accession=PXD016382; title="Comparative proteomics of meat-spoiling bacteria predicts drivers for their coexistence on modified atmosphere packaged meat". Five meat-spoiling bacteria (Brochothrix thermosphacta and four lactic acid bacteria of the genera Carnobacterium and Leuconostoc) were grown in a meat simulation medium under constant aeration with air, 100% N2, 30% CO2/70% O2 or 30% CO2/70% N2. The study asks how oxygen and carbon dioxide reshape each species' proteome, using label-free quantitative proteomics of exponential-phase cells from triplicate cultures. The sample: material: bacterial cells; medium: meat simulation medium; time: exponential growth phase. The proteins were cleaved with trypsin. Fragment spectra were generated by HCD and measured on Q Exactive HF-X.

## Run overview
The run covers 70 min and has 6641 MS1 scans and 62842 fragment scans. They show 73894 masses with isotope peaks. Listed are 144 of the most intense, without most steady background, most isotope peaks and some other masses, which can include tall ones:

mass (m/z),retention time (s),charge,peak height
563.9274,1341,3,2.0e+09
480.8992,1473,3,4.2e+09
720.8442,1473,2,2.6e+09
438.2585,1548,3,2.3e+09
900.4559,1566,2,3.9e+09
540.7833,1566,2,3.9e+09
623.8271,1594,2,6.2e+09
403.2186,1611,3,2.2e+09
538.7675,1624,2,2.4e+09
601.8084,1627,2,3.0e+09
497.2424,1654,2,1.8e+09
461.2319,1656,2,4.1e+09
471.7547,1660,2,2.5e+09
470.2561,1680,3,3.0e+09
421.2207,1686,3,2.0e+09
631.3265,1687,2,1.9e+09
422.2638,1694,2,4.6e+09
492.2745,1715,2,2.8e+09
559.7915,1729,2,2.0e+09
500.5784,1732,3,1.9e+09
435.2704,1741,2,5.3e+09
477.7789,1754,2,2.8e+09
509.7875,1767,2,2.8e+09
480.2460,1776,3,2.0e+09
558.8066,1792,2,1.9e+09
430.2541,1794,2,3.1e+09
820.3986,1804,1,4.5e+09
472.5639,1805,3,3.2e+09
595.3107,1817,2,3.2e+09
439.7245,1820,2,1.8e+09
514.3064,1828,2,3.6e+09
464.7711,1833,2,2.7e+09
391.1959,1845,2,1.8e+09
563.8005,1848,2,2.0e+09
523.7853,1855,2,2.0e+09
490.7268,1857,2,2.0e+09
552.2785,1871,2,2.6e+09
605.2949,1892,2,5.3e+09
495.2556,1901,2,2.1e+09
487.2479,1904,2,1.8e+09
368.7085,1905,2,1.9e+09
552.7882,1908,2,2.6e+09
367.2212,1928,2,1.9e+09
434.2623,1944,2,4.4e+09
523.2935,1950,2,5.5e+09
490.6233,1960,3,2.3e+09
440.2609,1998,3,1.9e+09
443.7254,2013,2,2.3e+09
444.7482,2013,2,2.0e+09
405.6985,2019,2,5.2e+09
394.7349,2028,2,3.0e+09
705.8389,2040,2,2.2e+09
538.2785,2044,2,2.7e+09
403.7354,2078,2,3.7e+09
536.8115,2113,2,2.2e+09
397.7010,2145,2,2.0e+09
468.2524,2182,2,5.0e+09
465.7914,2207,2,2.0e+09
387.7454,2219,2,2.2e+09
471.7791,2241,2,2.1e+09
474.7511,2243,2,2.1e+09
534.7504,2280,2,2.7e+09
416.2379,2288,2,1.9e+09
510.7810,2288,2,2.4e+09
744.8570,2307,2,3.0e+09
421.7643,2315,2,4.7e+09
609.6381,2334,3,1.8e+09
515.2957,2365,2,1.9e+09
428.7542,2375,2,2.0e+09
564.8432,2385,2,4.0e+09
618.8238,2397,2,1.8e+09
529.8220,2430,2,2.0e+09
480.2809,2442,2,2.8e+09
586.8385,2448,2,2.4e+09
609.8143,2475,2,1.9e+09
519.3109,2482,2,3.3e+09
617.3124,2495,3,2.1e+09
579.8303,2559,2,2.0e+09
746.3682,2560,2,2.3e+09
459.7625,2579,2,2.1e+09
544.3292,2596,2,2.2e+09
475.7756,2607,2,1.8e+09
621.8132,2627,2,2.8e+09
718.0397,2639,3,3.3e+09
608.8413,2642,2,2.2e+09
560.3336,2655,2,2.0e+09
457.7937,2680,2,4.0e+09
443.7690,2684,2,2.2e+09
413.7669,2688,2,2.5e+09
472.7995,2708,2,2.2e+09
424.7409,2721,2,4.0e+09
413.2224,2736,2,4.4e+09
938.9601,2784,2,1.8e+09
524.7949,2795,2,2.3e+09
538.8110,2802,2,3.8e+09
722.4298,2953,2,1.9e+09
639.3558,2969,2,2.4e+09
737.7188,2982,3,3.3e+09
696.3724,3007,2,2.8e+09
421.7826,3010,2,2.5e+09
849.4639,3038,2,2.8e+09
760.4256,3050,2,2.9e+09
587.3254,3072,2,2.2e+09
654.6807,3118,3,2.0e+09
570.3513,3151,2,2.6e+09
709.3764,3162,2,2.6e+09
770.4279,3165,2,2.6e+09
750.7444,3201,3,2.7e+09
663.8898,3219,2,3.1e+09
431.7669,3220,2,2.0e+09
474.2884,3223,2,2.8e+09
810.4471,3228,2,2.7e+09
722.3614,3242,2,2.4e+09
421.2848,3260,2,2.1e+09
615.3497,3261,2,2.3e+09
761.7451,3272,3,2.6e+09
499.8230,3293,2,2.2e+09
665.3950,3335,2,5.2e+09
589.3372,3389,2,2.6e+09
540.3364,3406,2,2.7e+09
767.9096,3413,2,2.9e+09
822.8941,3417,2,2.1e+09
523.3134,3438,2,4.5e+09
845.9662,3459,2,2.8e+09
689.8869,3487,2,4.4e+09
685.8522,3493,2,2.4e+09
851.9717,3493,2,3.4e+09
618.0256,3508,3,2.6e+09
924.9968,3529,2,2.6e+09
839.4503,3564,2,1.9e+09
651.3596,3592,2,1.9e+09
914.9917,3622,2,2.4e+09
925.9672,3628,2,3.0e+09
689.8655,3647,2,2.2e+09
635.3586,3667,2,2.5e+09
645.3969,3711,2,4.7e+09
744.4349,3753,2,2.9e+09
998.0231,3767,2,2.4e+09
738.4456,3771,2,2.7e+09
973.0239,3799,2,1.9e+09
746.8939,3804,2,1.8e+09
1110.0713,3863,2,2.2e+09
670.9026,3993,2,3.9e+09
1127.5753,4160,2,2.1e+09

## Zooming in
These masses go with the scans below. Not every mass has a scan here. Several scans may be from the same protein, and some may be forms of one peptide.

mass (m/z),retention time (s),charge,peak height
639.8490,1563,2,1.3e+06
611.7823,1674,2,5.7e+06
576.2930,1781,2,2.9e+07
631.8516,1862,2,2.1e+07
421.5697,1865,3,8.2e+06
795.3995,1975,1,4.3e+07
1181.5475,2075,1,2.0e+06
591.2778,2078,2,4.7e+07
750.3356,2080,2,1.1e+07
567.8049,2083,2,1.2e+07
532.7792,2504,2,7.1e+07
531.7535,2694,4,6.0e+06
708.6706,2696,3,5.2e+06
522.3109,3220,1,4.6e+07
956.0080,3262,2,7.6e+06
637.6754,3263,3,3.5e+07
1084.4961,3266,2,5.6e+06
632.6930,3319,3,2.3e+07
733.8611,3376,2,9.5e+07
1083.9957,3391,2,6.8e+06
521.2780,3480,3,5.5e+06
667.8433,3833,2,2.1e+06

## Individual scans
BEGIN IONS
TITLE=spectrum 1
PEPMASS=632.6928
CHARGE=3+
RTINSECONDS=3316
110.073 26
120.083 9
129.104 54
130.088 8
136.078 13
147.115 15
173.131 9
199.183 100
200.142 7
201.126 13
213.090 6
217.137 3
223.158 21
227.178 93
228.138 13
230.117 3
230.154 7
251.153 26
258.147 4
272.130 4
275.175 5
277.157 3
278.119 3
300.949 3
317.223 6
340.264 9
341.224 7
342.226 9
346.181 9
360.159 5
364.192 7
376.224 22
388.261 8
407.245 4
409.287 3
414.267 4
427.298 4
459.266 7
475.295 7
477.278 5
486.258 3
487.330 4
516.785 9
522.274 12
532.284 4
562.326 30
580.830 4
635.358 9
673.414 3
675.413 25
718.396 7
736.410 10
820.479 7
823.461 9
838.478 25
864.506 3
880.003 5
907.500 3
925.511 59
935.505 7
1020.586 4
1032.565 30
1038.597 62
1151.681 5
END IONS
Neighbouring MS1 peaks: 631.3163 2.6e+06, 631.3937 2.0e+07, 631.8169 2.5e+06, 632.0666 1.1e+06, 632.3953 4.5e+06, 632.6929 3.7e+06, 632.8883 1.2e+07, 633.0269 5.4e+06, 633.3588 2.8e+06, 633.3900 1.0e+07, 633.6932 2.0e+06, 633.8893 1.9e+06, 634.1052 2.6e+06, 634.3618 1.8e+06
Assignments: 147.115: y1 +K, 317.223: y3 +GI, 388.261: y4 +A, 487.330: y5 +V, 673.414: y6 +W, 820.479: y7 +F, 935.505: y8 +D, 1032.565: y9 +P, 516.785: y9++, 580.830: y10++ +K, 823.461: y15++, 880.003: y16++ +L, 251.153: b2 +HL, 407.245: b4 +GV, 522.274: b5 +D, 635.358: b6 +L, 736.410: b7 +T, 864.506: b8 +K, 129.104: y1-H2O, 130.088: y1-NH3, 718.396: b7-H2O, 223.158: a2, 228.138: int(VAG), 272.130: int(GVD), 341.224: int(VAGI), 360.159: int(PDF), 110.073: imm(H), 120.083: imm(F)
Leading candidate: HLGVDLTKPDFWVAGIK, firm, 99%
Apparently also in the isolation window: LLLSYLSVTQK, charge 2, m/z 632.89; its peaks: 227.178: b2, 275.175: y2, 340.264: b3, 376.224: y3, 427.298: b4, 475.295: y4, 562.326: y5, 675.413: y6, 838.478: y7, 925.511: y8, 1038.597: y9, 1151.681: y10

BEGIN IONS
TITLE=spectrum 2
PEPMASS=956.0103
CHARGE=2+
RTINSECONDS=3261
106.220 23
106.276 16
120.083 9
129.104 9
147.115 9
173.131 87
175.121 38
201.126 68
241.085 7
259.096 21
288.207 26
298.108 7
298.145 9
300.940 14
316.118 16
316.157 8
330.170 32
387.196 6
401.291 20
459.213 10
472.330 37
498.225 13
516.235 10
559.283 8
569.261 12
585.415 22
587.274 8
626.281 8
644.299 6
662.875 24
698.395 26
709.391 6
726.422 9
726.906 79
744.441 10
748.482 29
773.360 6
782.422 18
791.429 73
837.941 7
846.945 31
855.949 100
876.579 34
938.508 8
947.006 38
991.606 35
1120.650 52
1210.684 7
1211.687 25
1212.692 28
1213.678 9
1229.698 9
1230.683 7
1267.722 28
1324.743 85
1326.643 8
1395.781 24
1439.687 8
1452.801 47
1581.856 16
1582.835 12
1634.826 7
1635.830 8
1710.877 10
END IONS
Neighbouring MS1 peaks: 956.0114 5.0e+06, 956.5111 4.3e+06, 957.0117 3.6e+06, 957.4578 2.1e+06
Assignments: 175.121: y1 +R, 288.207: y2 +L, 401.291: y3 +L, 472.330: y4 +A, 585.415: y5 +I, 748.482: y6 +Y, 876.579: y7 +K, 991.606: y8 +D, 1120.650: y9 +E, 1267.722: y10 +F, 1324.743: y11 +G, 662.875: y11++, 1395.781: y12 +A, 698.395: y12++, 1452.801: y13 +G, 726.906: y13++, 1581.856: y14 +E, 791.429: y14++, 1710.877: y15 +E, 855.949: y15++, 201.126: b2 +SI, 330.170: b3 +E, 459.213: b4 +E, 516.235: b5 +G, 587.274: b6 +A, 644.299: b7 +G, 1439.687: b13, 782.422: y14-H2O++, 846.945: y15-H2O++, 498.225: b5-H2O, 569.261: b6-H2O, 626.281: b7-H2O, 773.360: b8-H2O, 173.131: a2, 559.283: a6, 947.006: precursor-H2O++, 241.085: int(EE-H2O), 259.096: int(EE), 298.108: int(EEG-H2O), 316.118: int(EEG), 120.083: imm(F)
Leading candidate: SIEEGAGFEDKYIALLR, firm, 99%

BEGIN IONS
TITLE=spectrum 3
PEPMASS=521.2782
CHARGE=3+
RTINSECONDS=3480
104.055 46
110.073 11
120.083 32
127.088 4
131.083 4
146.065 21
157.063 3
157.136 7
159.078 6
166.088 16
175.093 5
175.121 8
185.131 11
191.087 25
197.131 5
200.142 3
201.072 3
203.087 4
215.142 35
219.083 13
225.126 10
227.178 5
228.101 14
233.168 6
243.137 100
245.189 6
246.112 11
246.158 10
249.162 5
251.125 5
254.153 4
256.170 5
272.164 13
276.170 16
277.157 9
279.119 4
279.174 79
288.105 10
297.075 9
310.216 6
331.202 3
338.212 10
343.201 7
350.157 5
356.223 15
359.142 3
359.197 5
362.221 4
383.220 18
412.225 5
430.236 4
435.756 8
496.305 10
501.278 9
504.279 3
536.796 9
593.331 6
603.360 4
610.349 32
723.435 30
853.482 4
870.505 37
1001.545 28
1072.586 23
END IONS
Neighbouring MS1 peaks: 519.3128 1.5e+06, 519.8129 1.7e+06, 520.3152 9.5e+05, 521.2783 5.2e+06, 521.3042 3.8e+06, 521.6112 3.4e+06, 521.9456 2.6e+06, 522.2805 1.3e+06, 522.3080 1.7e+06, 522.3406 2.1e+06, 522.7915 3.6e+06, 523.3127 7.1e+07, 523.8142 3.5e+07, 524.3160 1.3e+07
Assignments: 175.121: y1 +R, 246.158: y2 +A, 383.220: y3 +H, 496.305: y4 +I, 610.349: y5 +N, 723.435: y6 +L, 362.221: y6++, 870.505: y7 +F, 435.756: y7++, 1001.545: y8 +M, 501.278: y8++, 1072.586: y9 +A, 536.796: y9++, 219.083: b2 +MS, 853.482: y7-NH3, 201.072: b2-H2O, 288.105: b3-H2O, 359.142: b4-H2O, 191.087: a2, 131.083: int(SA-CO), 157.136: int(AL-CO), 159.078: int(SA), 175.093: int(AM-CO), 185.131: int(AL), 203.087: int(AM), 228.101: int(SSA-H2O), 246.112: int(SSA), 251.125: int(MF-CO), 254.153: int(SAL-H2O), 256.170: int(ALA), 272.164: int(SAL), 279.119: int(MF), 343.201: int(SALA), 350.157: int(AMF), 359.197: int(SSAL), 104.055: imm(M), 110.073: imm(H), 120.083: imm(F)
Leading candidate: MSSALAMFLNIHAR, firm, 99%

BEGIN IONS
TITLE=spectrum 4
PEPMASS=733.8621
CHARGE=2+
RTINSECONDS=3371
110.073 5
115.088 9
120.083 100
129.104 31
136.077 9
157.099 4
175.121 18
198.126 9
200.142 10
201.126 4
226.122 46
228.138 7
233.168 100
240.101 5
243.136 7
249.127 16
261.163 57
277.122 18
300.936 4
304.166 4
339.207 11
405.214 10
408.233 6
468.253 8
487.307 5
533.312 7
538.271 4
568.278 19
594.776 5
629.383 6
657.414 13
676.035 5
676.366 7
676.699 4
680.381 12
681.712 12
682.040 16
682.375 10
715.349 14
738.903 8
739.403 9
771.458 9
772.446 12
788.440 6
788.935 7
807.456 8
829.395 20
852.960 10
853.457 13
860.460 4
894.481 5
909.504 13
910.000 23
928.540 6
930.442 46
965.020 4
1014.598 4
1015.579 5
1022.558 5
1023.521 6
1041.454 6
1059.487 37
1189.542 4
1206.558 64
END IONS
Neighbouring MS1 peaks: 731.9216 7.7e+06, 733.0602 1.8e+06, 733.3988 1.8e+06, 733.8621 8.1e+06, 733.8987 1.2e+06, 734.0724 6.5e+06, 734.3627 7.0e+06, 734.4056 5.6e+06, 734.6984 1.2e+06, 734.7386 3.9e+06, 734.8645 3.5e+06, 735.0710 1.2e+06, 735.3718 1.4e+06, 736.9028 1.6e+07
Assignments: 175.121: y1 +R, 304.166: y2 +E, 405.214: y3 +T, 568.278: y4 +Y, 715.349: y5 +F, 829.395: y6 +N, 930.442: y7 +T, 1059.487: y8 +E, 1206.558: y9 +F, 261.163: b2 +FL, 408.233: b3 +F, 594.776: y9-H2O++, 233.168: a2, 249.127: int(FE-CO), 277.122: int(FE), 120.083: imm(F), 136.077: imm(Y)
Leading candidate: FLFETNFYTER, firm, 99%

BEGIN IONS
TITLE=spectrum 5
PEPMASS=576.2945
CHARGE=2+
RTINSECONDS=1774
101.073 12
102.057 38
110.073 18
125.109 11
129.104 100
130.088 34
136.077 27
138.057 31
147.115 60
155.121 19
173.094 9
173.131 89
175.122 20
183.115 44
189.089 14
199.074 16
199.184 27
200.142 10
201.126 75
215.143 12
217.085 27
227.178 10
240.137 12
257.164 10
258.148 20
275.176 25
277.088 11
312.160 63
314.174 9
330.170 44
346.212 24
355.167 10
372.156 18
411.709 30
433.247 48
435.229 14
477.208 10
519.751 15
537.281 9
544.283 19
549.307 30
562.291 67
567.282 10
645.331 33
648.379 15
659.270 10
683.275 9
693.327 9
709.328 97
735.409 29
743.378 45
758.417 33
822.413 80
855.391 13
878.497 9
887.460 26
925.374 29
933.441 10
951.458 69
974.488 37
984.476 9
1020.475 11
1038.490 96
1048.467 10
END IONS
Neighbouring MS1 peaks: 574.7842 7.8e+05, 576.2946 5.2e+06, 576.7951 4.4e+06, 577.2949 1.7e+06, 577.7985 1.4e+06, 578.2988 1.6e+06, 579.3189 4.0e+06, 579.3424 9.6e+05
Assignments: 147.115: y1 +K, 275.176: y2 +Q, 346.212: y3 +A, 433.247: y4 +S, 562.291: y5 +E, 709.328: y6 +M[Oxidation], 355.167: y6++, 822.413: y7 +L, 411.709: y7++, 951.458: y8 +E, 1038.490: y9 +S, 519.751: y9++, 201.126: b2 +LS, 330.170: b3 +E, 129.104: y1-H2O, 130.088: y1-NH3, 257.164: y2-H2O, 258.148: y2-NH3, 544.283: y5-H2O, 645.331: y6-CH4SO, 758.417: y7-CH4SO, 887.460: y8-CH4SO, 933.441: y8-H2O, 974.488: y9-CH4SO, 1020.475: y9-H2O, 183.115: b2-H2O, 312.160: b3-H2O, 173.131: a2, 567.282: precursor-H2O++, 189.089: int(SE-CO), 199.074: int(SE-H2O), 217.085: int(SE), 277.088: int(M[Oxidation]E), 477.208: int(SELM[Oxidation]), 101.073: imm(Q), 102.057: imm(E)
Leading candidate: LSELM[Oxidation]ESAQK, firm, 99%

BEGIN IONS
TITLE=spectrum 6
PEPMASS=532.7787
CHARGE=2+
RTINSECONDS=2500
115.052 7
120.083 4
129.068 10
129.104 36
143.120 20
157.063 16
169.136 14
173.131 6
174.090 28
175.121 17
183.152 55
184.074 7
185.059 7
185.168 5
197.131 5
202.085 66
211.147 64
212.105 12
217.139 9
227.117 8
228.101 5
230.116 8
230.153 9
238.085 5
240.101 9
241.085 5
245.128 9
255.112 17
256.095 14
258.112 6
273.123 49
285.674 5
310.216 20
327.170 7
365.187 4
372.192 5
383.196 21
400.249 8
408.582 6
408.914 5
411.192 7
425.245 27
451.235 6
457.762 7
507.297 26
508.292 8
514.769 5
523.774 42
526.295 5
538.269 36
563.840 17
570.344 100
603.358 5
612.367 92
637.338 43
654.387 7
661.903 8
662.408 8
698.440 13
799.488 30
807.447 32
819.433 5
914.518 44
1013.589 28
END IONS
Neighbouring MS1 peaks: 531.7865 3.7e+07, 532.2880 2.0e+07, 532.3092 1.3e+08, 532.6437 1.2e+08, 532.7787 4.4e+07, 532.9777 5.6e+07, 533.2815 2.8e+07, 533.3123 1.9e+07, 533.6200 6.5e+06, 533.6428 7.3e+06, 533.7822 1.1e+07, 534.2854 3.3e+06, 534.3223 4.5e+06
Assignments: 175.121: y1 +R, 451.235: y3 +FE, 538.269: y4 +S, 637.338: y5 +V, 807.447: y7 +GI, 258.112: b2 +QE, 240.101: b2-H2O, 241.085: b2-NH3, 411.192: b4-NH3, 230.116: a2, 523.774: precursor-H2O++, 120.083: imm(F)
Leading candidate: QEGIVSFER, firm, 99%
Apparently also in the isolation window: NSAVPLVDTKPLNAR, charge 3, m/z 532.31; its peaks: 202.085: b2, 273.123: b3, 372.192: b4, 570.344: y5, 698.440: y6, 799.488: y7, 914.518: y8, 1013.589: y9

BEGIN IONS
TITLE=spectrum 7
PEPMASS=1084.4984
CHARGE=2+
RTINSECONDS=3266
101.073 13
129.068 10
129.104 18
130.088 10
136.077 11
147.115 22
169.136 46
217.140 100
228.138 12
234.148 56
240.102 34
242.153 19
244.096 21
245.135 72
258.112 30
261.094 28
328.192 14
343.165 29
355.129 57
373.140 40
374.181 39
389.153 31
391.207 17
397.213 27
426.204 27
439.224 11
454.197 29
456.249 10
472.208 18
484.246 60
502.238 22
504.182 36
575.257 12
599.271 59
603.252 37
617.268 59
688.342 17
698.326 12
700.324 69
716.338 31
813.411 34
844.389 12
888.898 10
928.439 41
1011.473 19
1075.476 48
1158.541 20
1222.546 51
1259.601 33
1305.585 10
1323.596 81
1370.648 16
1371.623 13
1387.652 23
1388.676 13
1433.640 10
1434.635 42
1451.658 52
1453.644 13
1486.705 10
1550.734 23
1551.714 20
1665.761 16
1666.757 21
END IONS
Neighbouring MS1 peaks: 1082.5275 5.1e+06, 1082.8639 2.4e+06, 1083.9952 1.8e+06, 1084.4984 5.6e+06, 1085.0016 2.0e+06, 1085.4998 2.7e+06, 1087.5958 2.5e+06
Assignments: 147.115: y1 +K, 234.148: y2 +S, 397.213: y3 +Y, 484.246: y4 +S, 599.271: y5 +D, 700.324: y6 +T, 813.411: y7 +L, 928.439: y8 +D, 1075.476: y9 +M[Oxidation], 1222.546: y10 +F, 1323.596: y11 +T, 1451.658: y12 +Q, 1550.734: y13 +V, 1665.761: y14 +D, 245.135: b2 +IM, 374.181: b3 +E, 502.238: b4 +Q, 617.268: b5 +D, 716.338: b6 +V, 129.104: y1-H2O, 130.088: y1-NH3, 1011.473: y9-CH4SO, 1158.541: y10-CH4SO, 1259.601: y11-CH4SO, 1305.585: y11-H2O, 1387.652: y12-CH4SO, 1433.640: y12-H2O, 1434.635: y12-NH3, 888.898: y15-NH3++, 698.326: b6-H2O, 217.140: a2, 688.342: a6, 228.138: int(VQ), 240.102: int(EQ-H2O), 244.096: int(QD), 258.112: int(EQ), 261.094: int(ME), 343.165: int(QDV), 355.129: int(EQD-H2O), 373.140: int(EQD), 389.153: int(MEQ), 472.208: int(EQDV), 504.182: int(MEQD), 101.073: imm(Q), 136.077: imm(Y), 1666.757: y14 M+1
Leading candidate: IMEQDVQTFM[Oxidation]DLTDSYSK selected as M+1, firm, 99%

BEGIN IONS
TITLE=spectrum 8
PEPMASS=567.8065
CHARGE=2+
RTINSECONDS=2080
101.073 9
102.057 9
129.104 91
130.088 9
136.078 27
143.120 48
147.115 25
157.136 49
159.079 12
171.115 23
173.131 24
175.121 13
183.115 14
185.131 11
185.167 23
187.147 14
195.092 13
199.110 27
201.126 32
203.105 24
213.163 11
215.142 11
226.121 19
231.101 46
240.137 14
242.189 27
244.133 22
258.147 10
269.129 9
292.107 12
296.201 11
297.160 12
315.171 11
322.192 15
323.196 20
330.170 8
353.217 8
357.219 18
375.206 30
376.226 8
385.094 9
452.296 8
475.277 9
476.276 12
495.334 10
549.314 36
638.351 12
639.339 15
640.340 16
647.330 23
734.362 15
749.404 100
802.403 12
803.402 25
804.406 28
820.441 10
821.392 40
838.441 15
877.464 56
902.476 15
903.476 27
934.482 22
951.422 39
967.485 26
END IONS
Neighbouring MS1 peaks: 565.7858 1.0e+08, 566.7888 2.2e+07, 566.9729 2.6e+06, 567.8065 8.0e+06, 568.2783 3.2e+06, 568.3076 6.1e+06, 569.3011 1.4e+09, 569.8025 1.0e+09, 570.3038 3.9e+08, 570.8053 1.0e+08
Assignments: 147.115: y1 +K, 647.330: y6, 734.362: y7 +S, 821.392: y8 +S, 934.482: y9 +I, 201.126: b2 +VT, 803.402: b8, 129.104: y1-H2O, 130.088: y1-NH3, 244.133: y2-NH3, 315.171: y3-NH3, 183.115: b2-H2O, 296.201: b3-H2O, 173.131: a2
Leading candidate: VTISSPSMANK, good, 90%

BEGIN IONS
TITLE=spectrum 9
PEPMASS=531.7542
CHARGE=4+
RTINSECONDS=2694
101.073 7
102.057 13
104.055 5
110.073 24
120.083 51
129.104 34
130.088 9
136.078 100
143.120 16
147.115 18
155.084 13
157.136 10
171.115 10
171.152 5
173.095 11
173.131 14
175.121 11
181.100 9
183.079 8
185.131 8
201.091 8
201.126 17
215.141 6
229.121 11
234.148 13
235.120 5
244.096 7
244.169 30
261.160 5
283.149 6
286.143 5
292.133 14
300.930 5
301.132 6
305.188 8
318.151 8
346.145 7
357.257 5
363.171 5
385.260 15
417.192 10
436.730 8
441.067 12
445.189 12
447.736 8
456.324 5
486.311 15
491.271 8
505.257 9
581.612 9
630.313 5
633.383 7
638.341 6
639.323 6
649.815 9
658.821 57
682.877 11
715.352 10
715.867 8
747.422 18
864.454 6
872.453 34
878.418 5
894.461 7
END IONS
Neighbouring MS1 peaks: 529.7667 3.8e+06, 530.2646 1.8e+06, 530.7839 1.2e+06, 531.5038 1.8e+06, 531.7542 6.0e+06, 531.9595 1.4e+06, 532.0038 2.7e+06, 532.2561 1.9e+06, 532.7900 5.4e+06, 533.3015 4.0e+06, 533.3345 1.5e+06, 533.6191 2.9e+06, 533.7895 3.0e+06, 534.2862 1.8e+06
Assignments: 147.115: y1 +K, 234.148: y2 +S, 305.188: y3 +A, 491.271: y4 +W, 638.341: y5 +F, 872.453: y7 +PH, 436.730: y7++, 505.257: y8++ +H, 630.313: y10++ +SY, 658.821: y11++ +G, 715.352: y12++ +L, 201.091: b2 +EA, 129.104: y1-H2O, 130.088: y1-NH3, 649.815: y11-H2O++, 183.079: b2-H2O, 346.145: b3-H2O, 102.057: a1, 173.095: a2, 143.120: int(LG-CO), 171.115: int(LG), 173.131: int(SL-CO), 201.126: int(SL), 244.096: int(QD), 292.133: int(YQ), 301.132: int(YH), 363.171: int(AYQ), 445.189: int(GSYH), 101.073: imm(Q), 110.073: imm(H), 120.083: imm(F), 136.078: imm(Y)
Leading candidate: EAYQDSLGSYHPHFWASK selected as M+1, firm, 99%

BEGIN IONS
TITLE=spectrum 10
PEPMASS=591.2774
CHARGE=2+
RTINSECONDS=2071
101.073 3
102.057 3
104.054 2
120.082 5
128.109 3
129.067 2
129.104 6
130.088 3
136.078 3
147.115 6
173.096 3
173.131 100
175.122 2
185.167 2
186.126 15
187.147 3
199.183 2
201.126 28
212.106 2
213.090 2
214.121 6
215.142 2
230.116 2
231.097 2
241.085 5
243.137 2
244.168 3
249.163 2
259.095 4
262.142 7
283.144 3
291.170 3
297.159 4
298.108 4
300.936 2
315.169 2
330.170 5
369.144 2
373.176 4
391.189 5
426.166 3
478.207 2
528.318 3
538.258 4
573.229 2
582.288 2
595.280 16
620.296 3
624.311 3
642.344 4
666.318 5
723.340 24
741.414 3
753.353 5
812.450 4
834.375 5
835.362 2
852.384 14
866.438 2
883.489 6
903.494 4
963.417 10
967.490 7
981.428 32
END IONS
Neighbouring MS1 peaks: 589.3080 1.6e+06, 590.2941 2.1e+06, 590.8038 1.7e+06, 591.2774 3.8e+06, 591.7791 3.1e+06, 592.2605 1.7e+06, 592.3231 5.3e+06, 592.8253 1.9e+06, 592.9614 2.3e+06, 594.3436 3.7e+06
Relative to scan 2, this peptide measures about 729.47 Da lighter. Shared peaks include scan 2's b2 and b3. Moved by the same mass: that scan's y7 to 147.115 (y1 here), y8 to 262.142 (y2 here), y9 to 391.189 (y3 here), y10 to 538.258 (y4 here), y11 to 595.280 (y5 here).
Assignments: 147.115: y1 +K, 262.142: y2 +D, 391.189: y3 +E, 538.258: y4 +F, 595.280: y5 +G, 666.318: y6 +A, 723.340: y7 +G, 852.384: y8 +E, 981.428: y9 +E, 201.126: b2 +SI, 330.170: b3 +E, 129.104: y1-H2O, 130.088: y1-NH3, 373.176: y3-H2O, 834.375: y8-H2O, 835.362: y8-NH3, 963.417: y9-H2O, 173.131: a2, 101.073: int(GA-CO), 129.067: int(GA), 215.142: int(IE-CO), 241.085: int(EE-H2O), 243.137: int(IE), 259.095: int(EE), 102.057: imm(E), 120.082: imm(F)
Leading candidate: SIEEGAGFEDK, firm, 99%

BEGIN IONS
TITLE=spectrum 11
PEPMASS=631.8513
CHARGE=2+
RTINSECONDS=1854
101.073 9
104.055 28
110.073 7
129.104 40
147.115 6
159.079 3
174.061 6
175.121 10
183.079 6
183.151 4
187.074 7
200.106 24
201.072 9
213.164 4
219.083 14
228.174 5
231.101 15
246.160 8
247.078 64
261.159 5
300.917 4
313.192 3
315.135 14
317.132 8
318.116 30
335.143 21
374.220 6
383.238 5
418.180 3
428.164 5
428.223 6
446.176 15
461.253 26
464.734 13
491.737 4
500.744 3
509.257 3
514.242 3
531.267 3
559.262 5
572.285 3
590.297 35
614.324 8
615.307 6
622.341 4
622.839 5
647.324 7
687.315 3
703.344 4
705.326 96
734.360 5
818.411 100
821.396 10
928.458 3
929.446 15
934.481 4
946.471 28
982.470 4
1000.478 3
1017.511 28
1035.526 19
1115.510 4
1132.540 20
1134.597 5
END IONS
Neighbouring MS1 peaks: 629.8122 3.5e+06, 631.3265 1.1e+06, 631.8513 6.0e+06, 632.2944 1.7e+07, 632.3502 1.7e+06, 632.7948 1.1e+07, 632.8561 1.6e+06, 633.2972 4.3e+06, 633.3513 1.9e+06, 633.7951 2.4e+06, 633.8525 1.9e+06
Against scan 8, the neutral mass is about 128.09 Da heavier. Recurring here: scan 8's y1, y6, y7, y8 and y9.
Assignments: 147.115: y1 +K, 261.159: y2 +N, 647.324: y6, 734.360: y7 +S, 821.396: y8 +S, 934.481: y9 +I, 1035.526: y10 +T, 1134.597: y11 +V, 228.174: b2 +KV, 129.104: y1-H2O, 1017.511: y10-H2O, 509.257: y10-H2O++, 104.055: imm(M)
Leading candidate: KVTISSPSMANK, good, 90%
Apparently also in the isolation window: MDAQLDESQAR, charge 2, m/z 632.30; its peaks: 175.121: y1, 246.160: y2, 247.078: b2, 318.116: b3, 374.220: y3, 446.176: b4, 461.253: y4, 559.262: b5, 590.297: y5, 705.326: y6, 818.411: y7, 946.471: y8, 1132.540: y10

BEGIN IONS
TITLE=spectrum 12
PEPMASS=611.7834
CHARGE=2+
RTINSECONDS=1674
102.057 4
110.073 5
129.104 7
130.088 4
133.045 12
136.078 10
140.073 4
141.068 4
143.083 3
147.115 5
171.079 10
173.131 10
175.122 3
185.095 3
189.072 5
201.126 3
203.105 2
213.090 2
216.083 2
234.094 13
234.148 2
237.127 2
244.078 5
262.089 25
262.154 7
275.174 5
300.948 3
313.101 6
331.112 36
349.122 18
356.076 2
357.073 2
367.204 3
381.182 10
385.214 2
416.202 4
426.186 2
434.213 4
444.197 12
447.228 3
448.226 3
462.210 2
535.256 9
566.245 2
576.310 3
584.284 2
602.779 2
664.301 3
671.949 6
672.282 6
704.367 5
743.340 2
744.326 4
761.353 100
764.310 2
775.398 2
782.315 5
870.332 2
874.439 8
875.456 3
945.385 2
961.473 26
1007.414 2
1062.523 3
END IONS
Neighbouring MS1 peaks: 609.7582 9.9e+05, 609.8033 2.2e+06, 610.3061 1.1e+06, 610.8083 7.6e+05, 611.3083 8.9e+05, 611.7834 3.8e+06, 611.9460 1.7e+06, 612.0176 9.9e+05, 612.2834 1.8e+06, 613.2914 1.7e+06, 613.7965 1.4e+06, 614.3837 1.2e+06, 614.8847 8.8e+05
Assignments: 175.122: y1 +R, 262.154: y2 +S, 448.226: y4 +GE, 535.256: y5 +S, 664.301: y6 +E, 761.353: y7 +P, 381.182: y7++, 874.439: y8 +L, 961.473: y9 +S, 1062.523: y10 +T, 262.089: b2 +C[Carbamidomethyl]T, 349.122: b3 +S, 462.210: b4 +L, 743.340: y7-H2O, 744.326: y7-NH3, 244.078: b2-H2O, 331.112: b3-H2O, 444.197: b4-H2O, 133.045: a1, 234.094: a2, 434.213: a4, 602.779: precursor-H2O++, 173.131: int(SL-CO), 201.126: int(SL), 102.057: imm(E)
Leading candidate: C[Carbamidomethyl]TSLPESGESR, firm, 99%

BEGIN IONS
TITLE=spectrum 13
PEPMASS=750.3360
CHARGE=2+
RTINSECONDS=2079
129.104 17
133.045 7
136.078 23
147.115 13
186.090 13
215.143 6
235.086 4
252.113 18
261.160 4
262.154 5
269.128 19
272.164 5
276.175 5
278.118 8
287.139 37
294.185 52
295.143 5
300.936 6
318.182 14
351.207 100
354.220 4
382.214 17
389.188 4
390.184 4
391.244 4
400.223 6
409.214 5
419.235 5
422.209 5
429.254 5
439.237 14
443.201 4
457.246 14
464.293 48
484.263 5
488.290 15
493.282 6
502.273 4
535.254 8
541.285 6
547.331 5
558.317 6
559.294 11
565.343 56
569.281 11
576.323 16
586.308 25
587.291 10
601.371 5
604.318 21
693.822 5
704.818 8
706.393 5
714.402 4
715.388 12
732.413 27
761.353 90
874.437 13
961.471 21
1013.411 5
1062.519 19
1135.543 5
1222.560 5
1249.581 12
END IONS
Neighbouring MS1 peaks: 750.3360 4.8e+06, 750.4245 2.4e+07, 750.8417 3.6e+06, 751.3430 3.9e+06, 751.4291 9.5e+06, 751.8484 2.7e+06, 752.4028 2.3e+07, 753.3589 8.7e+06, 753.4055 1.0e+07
Against scan 12, this peptide measures about 277.11 Da heavier. Shared peaks include that scan's y2, y5, y7, y8, y9 and y10.
Assignments: 262.154: y2 +SR, 535.254: y5 +SGE, 761.353: y7 +PE, 874.437: y8 +L, 961.471: y9 +S, 1062.519: y10 +T, 1222.560: y11 +C[Carbamidomethyl], 278.118: b3 +GGY, 133.045: imm(C(cam)), 136.078: imm(Y)
Leading candidate: GGYC[Carbamidomethyl]TSLPESGESR, firm, 99%

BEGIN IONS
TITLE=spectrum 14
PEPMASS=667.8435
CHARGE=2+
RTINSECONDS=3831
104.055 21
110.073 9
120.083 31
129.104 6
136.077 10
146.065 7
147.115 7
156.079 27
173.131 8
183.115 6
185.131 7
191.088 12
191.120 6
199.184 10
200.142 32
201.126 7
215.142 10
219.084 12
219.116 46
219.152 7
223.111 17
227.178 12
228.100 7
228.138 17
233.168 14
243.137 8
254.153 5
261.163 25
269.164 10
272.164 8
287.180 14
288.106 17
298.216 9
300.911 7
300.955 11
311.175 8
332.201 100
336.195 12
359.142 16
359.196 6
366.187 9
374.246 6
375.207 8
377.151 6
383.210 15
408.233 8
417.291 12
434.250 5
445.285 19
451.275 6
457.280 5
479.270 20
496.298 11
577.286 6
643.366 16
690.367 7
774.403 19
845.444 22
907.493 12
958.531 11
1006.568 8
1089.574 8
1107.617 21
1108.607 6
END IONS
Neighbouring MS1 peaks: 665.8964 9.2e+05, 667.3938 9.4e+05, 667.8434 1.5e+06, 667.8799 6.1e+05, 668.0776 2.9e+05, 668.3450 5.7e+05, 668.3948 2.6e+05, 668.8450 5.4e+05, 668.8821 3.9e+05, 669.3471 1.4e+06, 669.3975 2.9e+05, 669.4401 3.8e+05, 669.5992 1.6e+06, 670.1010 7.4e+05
Against scan 3, the neutral mass is about 227.14 Da lighter. Shared peaks include that scan's b2. Shifted by that mass: that scan's y3 to 156.079 (y1 here), y4 to 269.164 (y2 here), y5 to 383.210 (y3 here), y6 to 496.298 (y4 here), y7 to 643.366 (y5 here).
Assignments: 156.079: y1 +H, 269.164: y2 +I, 383.210: y3 +N, 496.298: y4 +L, 643.366: y5 +F, 774.403: y6 +M, 845.444: y7 +A, 958.531: y8 +L, 219.084: b2 +MS, 377.151: b4 +SA, 366.187: y3-NH3, 479.270: y4-NH3, 288.106: b3-H2O, 359.142: b4-H2O, 191.088: a2, 254.153: int(SAL-H2O), 272.164: int(SAL), 359.196: int(SSAL), 375.207: int(FLN), 104.055: imm(M), 110.073: imm(H), 120.083: imm(F)
Leading candidate: MSSALAMFLNIH, firm, 99%

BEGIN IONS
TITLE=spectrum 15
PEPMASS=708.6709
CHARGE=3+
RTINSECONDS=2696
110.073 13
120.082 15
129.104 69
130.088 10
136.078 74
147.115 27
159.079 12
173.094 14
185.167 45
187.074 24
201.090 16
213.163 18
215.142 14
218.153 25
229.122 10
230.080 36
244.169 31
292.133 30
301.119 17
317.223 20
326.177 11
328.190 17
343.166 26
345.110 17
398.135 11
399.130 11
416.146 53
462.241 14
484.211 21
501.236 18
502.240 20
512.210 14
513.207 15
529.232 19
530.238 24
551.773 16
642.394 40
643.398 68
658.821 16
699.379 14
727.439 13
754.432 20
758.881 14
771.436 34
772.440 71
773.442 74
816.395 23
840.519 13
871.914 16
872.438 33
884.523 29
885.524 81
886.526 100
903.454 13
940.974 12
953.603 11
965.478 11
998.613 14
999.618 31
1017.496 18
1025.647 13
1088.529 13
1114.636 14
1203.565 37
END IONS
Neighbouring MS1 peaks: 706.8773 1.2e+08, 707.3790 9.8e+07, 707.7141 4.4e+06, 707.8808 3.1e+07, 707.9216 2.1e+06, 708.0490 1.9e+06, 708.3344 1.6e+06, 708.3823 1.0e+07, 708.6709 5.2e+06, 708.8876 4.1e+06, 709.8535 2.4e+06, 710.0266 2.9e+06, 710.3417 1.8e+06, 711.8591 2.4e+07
Assignments: 147.115: y1 +K, 658.821: y11++, 758.881: y13++ +SL, 816.395: y14++ +D, 201.090: b2 +EA, 129.104: y1-H2O, 130.088: y1-NH3, 871.914: y15-NH3++, 173.094: a2, 110.073: imm(H), 120.082: imm(F), 136.078: imm(Y)
Leading candidate: EAYQDSLGSYHPHFWASK selected as M+1, fair, 80%

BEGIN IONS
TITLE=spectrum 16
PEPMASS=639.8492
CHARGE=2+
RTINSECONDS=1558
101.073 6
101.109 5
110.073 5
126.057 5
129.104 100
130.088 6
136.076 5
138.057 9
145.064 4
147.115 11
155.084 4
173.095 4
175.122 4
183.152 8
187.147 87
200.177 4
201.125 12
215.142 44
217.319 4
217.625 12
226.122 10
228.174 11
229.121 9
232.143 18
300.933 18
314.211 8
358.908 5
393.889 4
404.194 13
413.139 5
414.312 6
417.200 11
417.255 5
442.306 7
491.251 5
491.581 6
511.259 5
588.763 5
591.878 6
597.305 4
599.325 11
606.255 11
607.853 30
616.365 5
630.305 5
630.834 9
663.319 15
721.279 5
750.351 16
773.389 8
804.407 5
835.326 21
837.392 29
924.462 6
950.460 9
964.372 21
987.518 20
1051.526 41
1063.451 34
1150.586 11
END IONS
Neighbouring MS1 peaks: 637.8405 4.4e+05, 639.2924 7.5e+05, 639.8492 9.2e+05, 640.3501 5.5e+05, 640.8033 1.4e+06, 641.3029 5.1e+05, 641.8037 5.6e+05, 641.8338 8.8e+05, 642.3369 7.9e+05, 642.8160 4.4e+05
Against scan 11, this peptide measures about 16.00 Da heavier. Recurring here: scan 11's b2 and y1. Shifted by that mass: that scan's y6 to 663.319, y7 to 750.351, y8 to 837.392, y9 to 950.460, y10 to 1051.526.
Assignments: 147.115: y1 +K, 663.319: y6, 750.351: y7 +S, 837.392: y8 +S, 950.460: y9 +I, 1051.526: y10 +T, 1150.586: y11 +V, 228.174: b2 +KV, 442.306: b4 +TI, 616.365: b6 +SS, 129.104: y1-H2O, 130.088: y1-NH3, 773.389: y8-CH4SO, 987.518: y10-CH4SO, 101.109: a1, 200.177: a2, 414.312: a4, 630.834: precursor-H2O++, 314.211: int(VTI)
Leading candidate: KVTISSPSM[Oxidation]ANK, firm, 99%

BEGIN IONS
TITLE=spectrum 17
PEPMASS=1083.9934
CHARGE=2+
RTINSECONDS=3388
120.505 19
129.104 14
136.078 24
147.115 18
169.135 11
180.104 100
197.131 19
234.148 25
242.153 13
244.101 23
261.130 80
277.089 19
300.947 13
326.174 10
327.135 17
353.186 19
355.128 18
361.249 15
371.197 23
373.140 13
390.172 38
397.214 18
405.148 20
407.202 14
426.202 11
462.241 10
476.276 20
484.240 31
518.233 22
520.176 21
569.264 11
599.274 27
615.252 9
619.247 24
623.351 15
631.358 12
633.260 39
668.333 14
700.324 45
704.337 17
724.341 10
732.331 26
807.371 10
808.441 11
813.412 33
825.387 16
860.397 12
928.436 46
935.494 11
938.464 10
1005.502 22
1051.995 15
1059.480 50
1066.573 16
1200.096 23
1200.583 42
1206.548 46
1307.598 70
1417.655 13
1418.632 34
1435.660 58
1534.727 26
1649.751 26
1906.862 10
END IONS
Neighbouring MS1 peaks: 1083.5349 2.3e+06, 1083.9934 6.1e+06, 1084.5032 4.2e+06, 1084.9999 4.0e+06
Assignments: 147.115: y1 +K, 234.148: y2 +S, 397.214: y3 +Y, 599.274: y5 +DS, 700.324: y6 +T, 813.412: y7 +L, 928.436: y8 +D, 1059.480: y9 +M, 1206.548: y10 +F, 1307.598: y11 +T, 1435.660: y12 +Q, 1534.727: y13 +V, 1649.751: y14 +D, 825.387: y14++, 1906.862: y16 +EQ, 261.130: b2 +IM[Oxidation], 390.172: b3 +E, 518.233: b4 +Q, 633.260: b5 +D, 732.331: b6 +V, 860.397: b7 +Q, 129.104: y1-H2O, 1417.655: y12-H2O, 1418.632: y12-NH3, 197.131: b2-CH4SO, 326.174: b3-CH4SO, 569.264: b5-CH4SO, 615.252: b5-H2O, 668.333: b6-CH4SO, 704.337: a6, 1051.995: precursor-CH4SO++, 277.089: int(M[Oxidation]E), 355.128: int(EQD-H2O), 373.140: int(EQD), 405.148: int(M[Oxidation]EQ), 520.176: int(M[Oxidation]EQD), 136.078: imm(Y)
Leading candidate: IM[Oxidation]EQDVQTFMDLTDSYSK, firm, 99%

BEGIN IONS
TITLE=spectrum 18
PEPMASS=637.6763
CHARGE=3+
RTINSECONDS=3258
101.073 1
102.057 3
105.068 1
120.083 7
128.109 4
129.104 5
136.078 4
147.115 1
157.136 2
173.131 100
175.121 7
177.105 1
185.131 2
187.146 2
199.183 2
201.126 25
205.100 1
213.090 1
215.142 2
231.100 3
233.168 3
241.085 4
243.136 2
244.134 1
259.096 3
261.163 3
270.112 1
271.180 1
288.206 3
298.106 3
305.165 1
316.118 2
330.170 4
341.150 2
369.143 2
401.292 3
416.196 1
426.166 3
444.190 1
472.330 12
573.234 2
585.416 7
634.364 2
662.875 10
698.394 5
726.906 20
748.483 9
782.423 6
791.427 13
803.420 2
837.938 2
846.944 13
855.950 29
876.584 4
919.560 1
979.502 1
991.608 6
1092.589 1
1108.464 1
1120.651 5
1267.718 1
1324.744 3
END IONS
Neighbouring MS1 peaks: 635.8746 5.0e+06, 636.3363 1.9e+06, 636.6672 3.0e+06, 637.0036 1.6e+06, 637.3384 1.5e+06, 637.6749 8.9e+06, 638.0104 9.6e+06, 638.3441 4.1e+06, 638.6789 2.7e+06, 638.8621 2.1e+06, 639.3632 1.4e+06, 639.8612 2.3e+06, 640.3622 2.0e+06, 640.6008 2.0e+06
Same neutral mass as scan 2, at another charge and at about the same time. Shared peaks include that scan's y9, y10, y11, y11++, y12++, y13++, y14++ and y15++.
Assignments: 175.121: y1 +R, 288.206: y2 +L, 401.292: y3 +L, 472.330: y4 +A, 585.416: y5 +I, 748.483: y6 +Y, 876.584: y7 +K, 991.608: y8 +D, 1120.651: y9 +E, 1267.718: y10 +F, 634.364: y10++, 1324.744: y11 +G, 662.875: y11++, 698.394: y12++ +A, 726.906: y13++ +G, 791.427: y14++ +E, 855.950: y15++ +E, 201.126: b2 +SI, 330.170: b3 +E, 271.180: y2-NH3, 782.423: y14-H2O++, 846.944: y15-H2O++, 173.131: a2, 157.136: int(IA-CO), 177.105: int(GF-CO), 185.131: int(IA), 205.100: int(GF), 215.142: int(IE-CO), 231.100: int(EE-CO), 241.085: int(EE-H2O), 243.136: int(IE), 244.134: int(DK), 259.096: int(EE), 298.106: int(EEG-H2O), 316.118: int(EEG), 102.057: imm(E), 120.083: imm(F), 136.078: imm(Y)
Leading candidate: SIEEGAGFEDKYIALLR, firm, 99%

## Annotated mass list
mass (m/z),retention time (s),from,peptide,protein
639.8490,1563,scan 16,KVTISSPSM[Oxidation]ANK,ABC transporter ATP-binding protein (A0AAW9K4L2)
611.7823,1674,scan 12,C[Carbamidomethyl]TSLPESGESR,M3 family oligoendopeptidase (A0AAW9JS55)
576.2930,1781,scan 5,LSELM[Oxidation]ESAQK,M3 family oligoendopeptidase (A0AAW9JS55)
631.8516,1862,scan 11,KVTISSPSMANK,ABC transporter ATP-binding protein (A0AAW9K4L2)
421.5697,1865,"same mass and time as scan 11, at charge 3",KVTISSPSMANK,ABC transporter ATP-binding protein (A0AAW9K4L2)
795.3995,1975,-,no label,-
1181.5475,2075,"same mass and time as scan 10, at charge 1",SIEEGAGFEDK,M3 family oligoendopeptidase (A0AAW9JS55)
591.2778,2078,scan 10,SIEEGAGFEDK,M3 family oligoendopeptidase (A0AAW9JS55)
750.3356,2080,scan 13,GGYC[Carbamidomethyl]TSLPESGESR,M3 family oligoendopeptidase (A0AAW9JS55)
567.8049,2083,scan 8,VTISSPSMANK,ABC transporter ATP-binding protein (A0AAW9K4L2)
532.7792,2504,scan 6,QEGIVSFER,M3 family oligoendopeptidase (A0AAW9JS55)
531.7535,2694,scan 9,EAYQDSLGSYHPHFWASK selected as M+1,M3 family oligoendopeptidase (A0AAW9JS55)
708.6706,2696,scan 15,EAYQDSLGSYHPHFWASK selected as M+1 (uncertain),"M3 family oligoendopeptidase (A0AAW9JS55), if the peptide is right"
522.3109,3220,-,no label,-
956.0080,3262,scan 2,SIEEGAGFEDKYIALLR,M3 family oligoendopeptidase (A0AAW9JS55)
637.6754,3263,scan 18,SIEEGAGFEDKYIALLR,M3 family oligoendopeptidase (A0AAW9JS55)
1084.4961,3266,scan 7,IMEQDVQTFM[Oxidation]DLTDSYSK selected as M+1,M3 family oligoendopeptidase (A0AAW9JS55)
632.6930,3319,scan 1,HLGVDLTKPDFWVAGIK,M3 family oligoendopeptidase (A0AAW9JS55)
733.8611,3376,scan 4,FLFETNFYTER,M3 family oligoendopeptidase (A0AAW9JS55)
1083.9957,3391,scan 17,IM[Oxidation]EQDVQTFMDLTDSYSK,M3 family oligoendopeptidase (A0AAW9JS55)
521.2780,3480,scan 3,MSSALAMFLNIHAR,M3 family oligoendopeptidase (A0AAW9JS55)
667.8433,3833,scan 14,MSSALAMFLNIH,M3 family oligoendopeptidase (A0AAW9JS55)

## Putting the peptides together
- Scans 1, 2, 3, 4, 5, 6, 7, 9, 10, 12, 13, 14, 17 and 18: 12 peptides of M3 family oligoendopeptidase (RAK27_06750, A0AAW9JS55). These scans cover residues 360-373, 449-510, 539-555 and 569-603 of its 603 residues. Scan 15 may belong here too.
- Scans 8, 11 and 16: 2 peptides of ABC transporter ATP-binding protein (RAK27_06520, A0AAW9K4L2). These scans cover residues 61-72 of its 513 residues.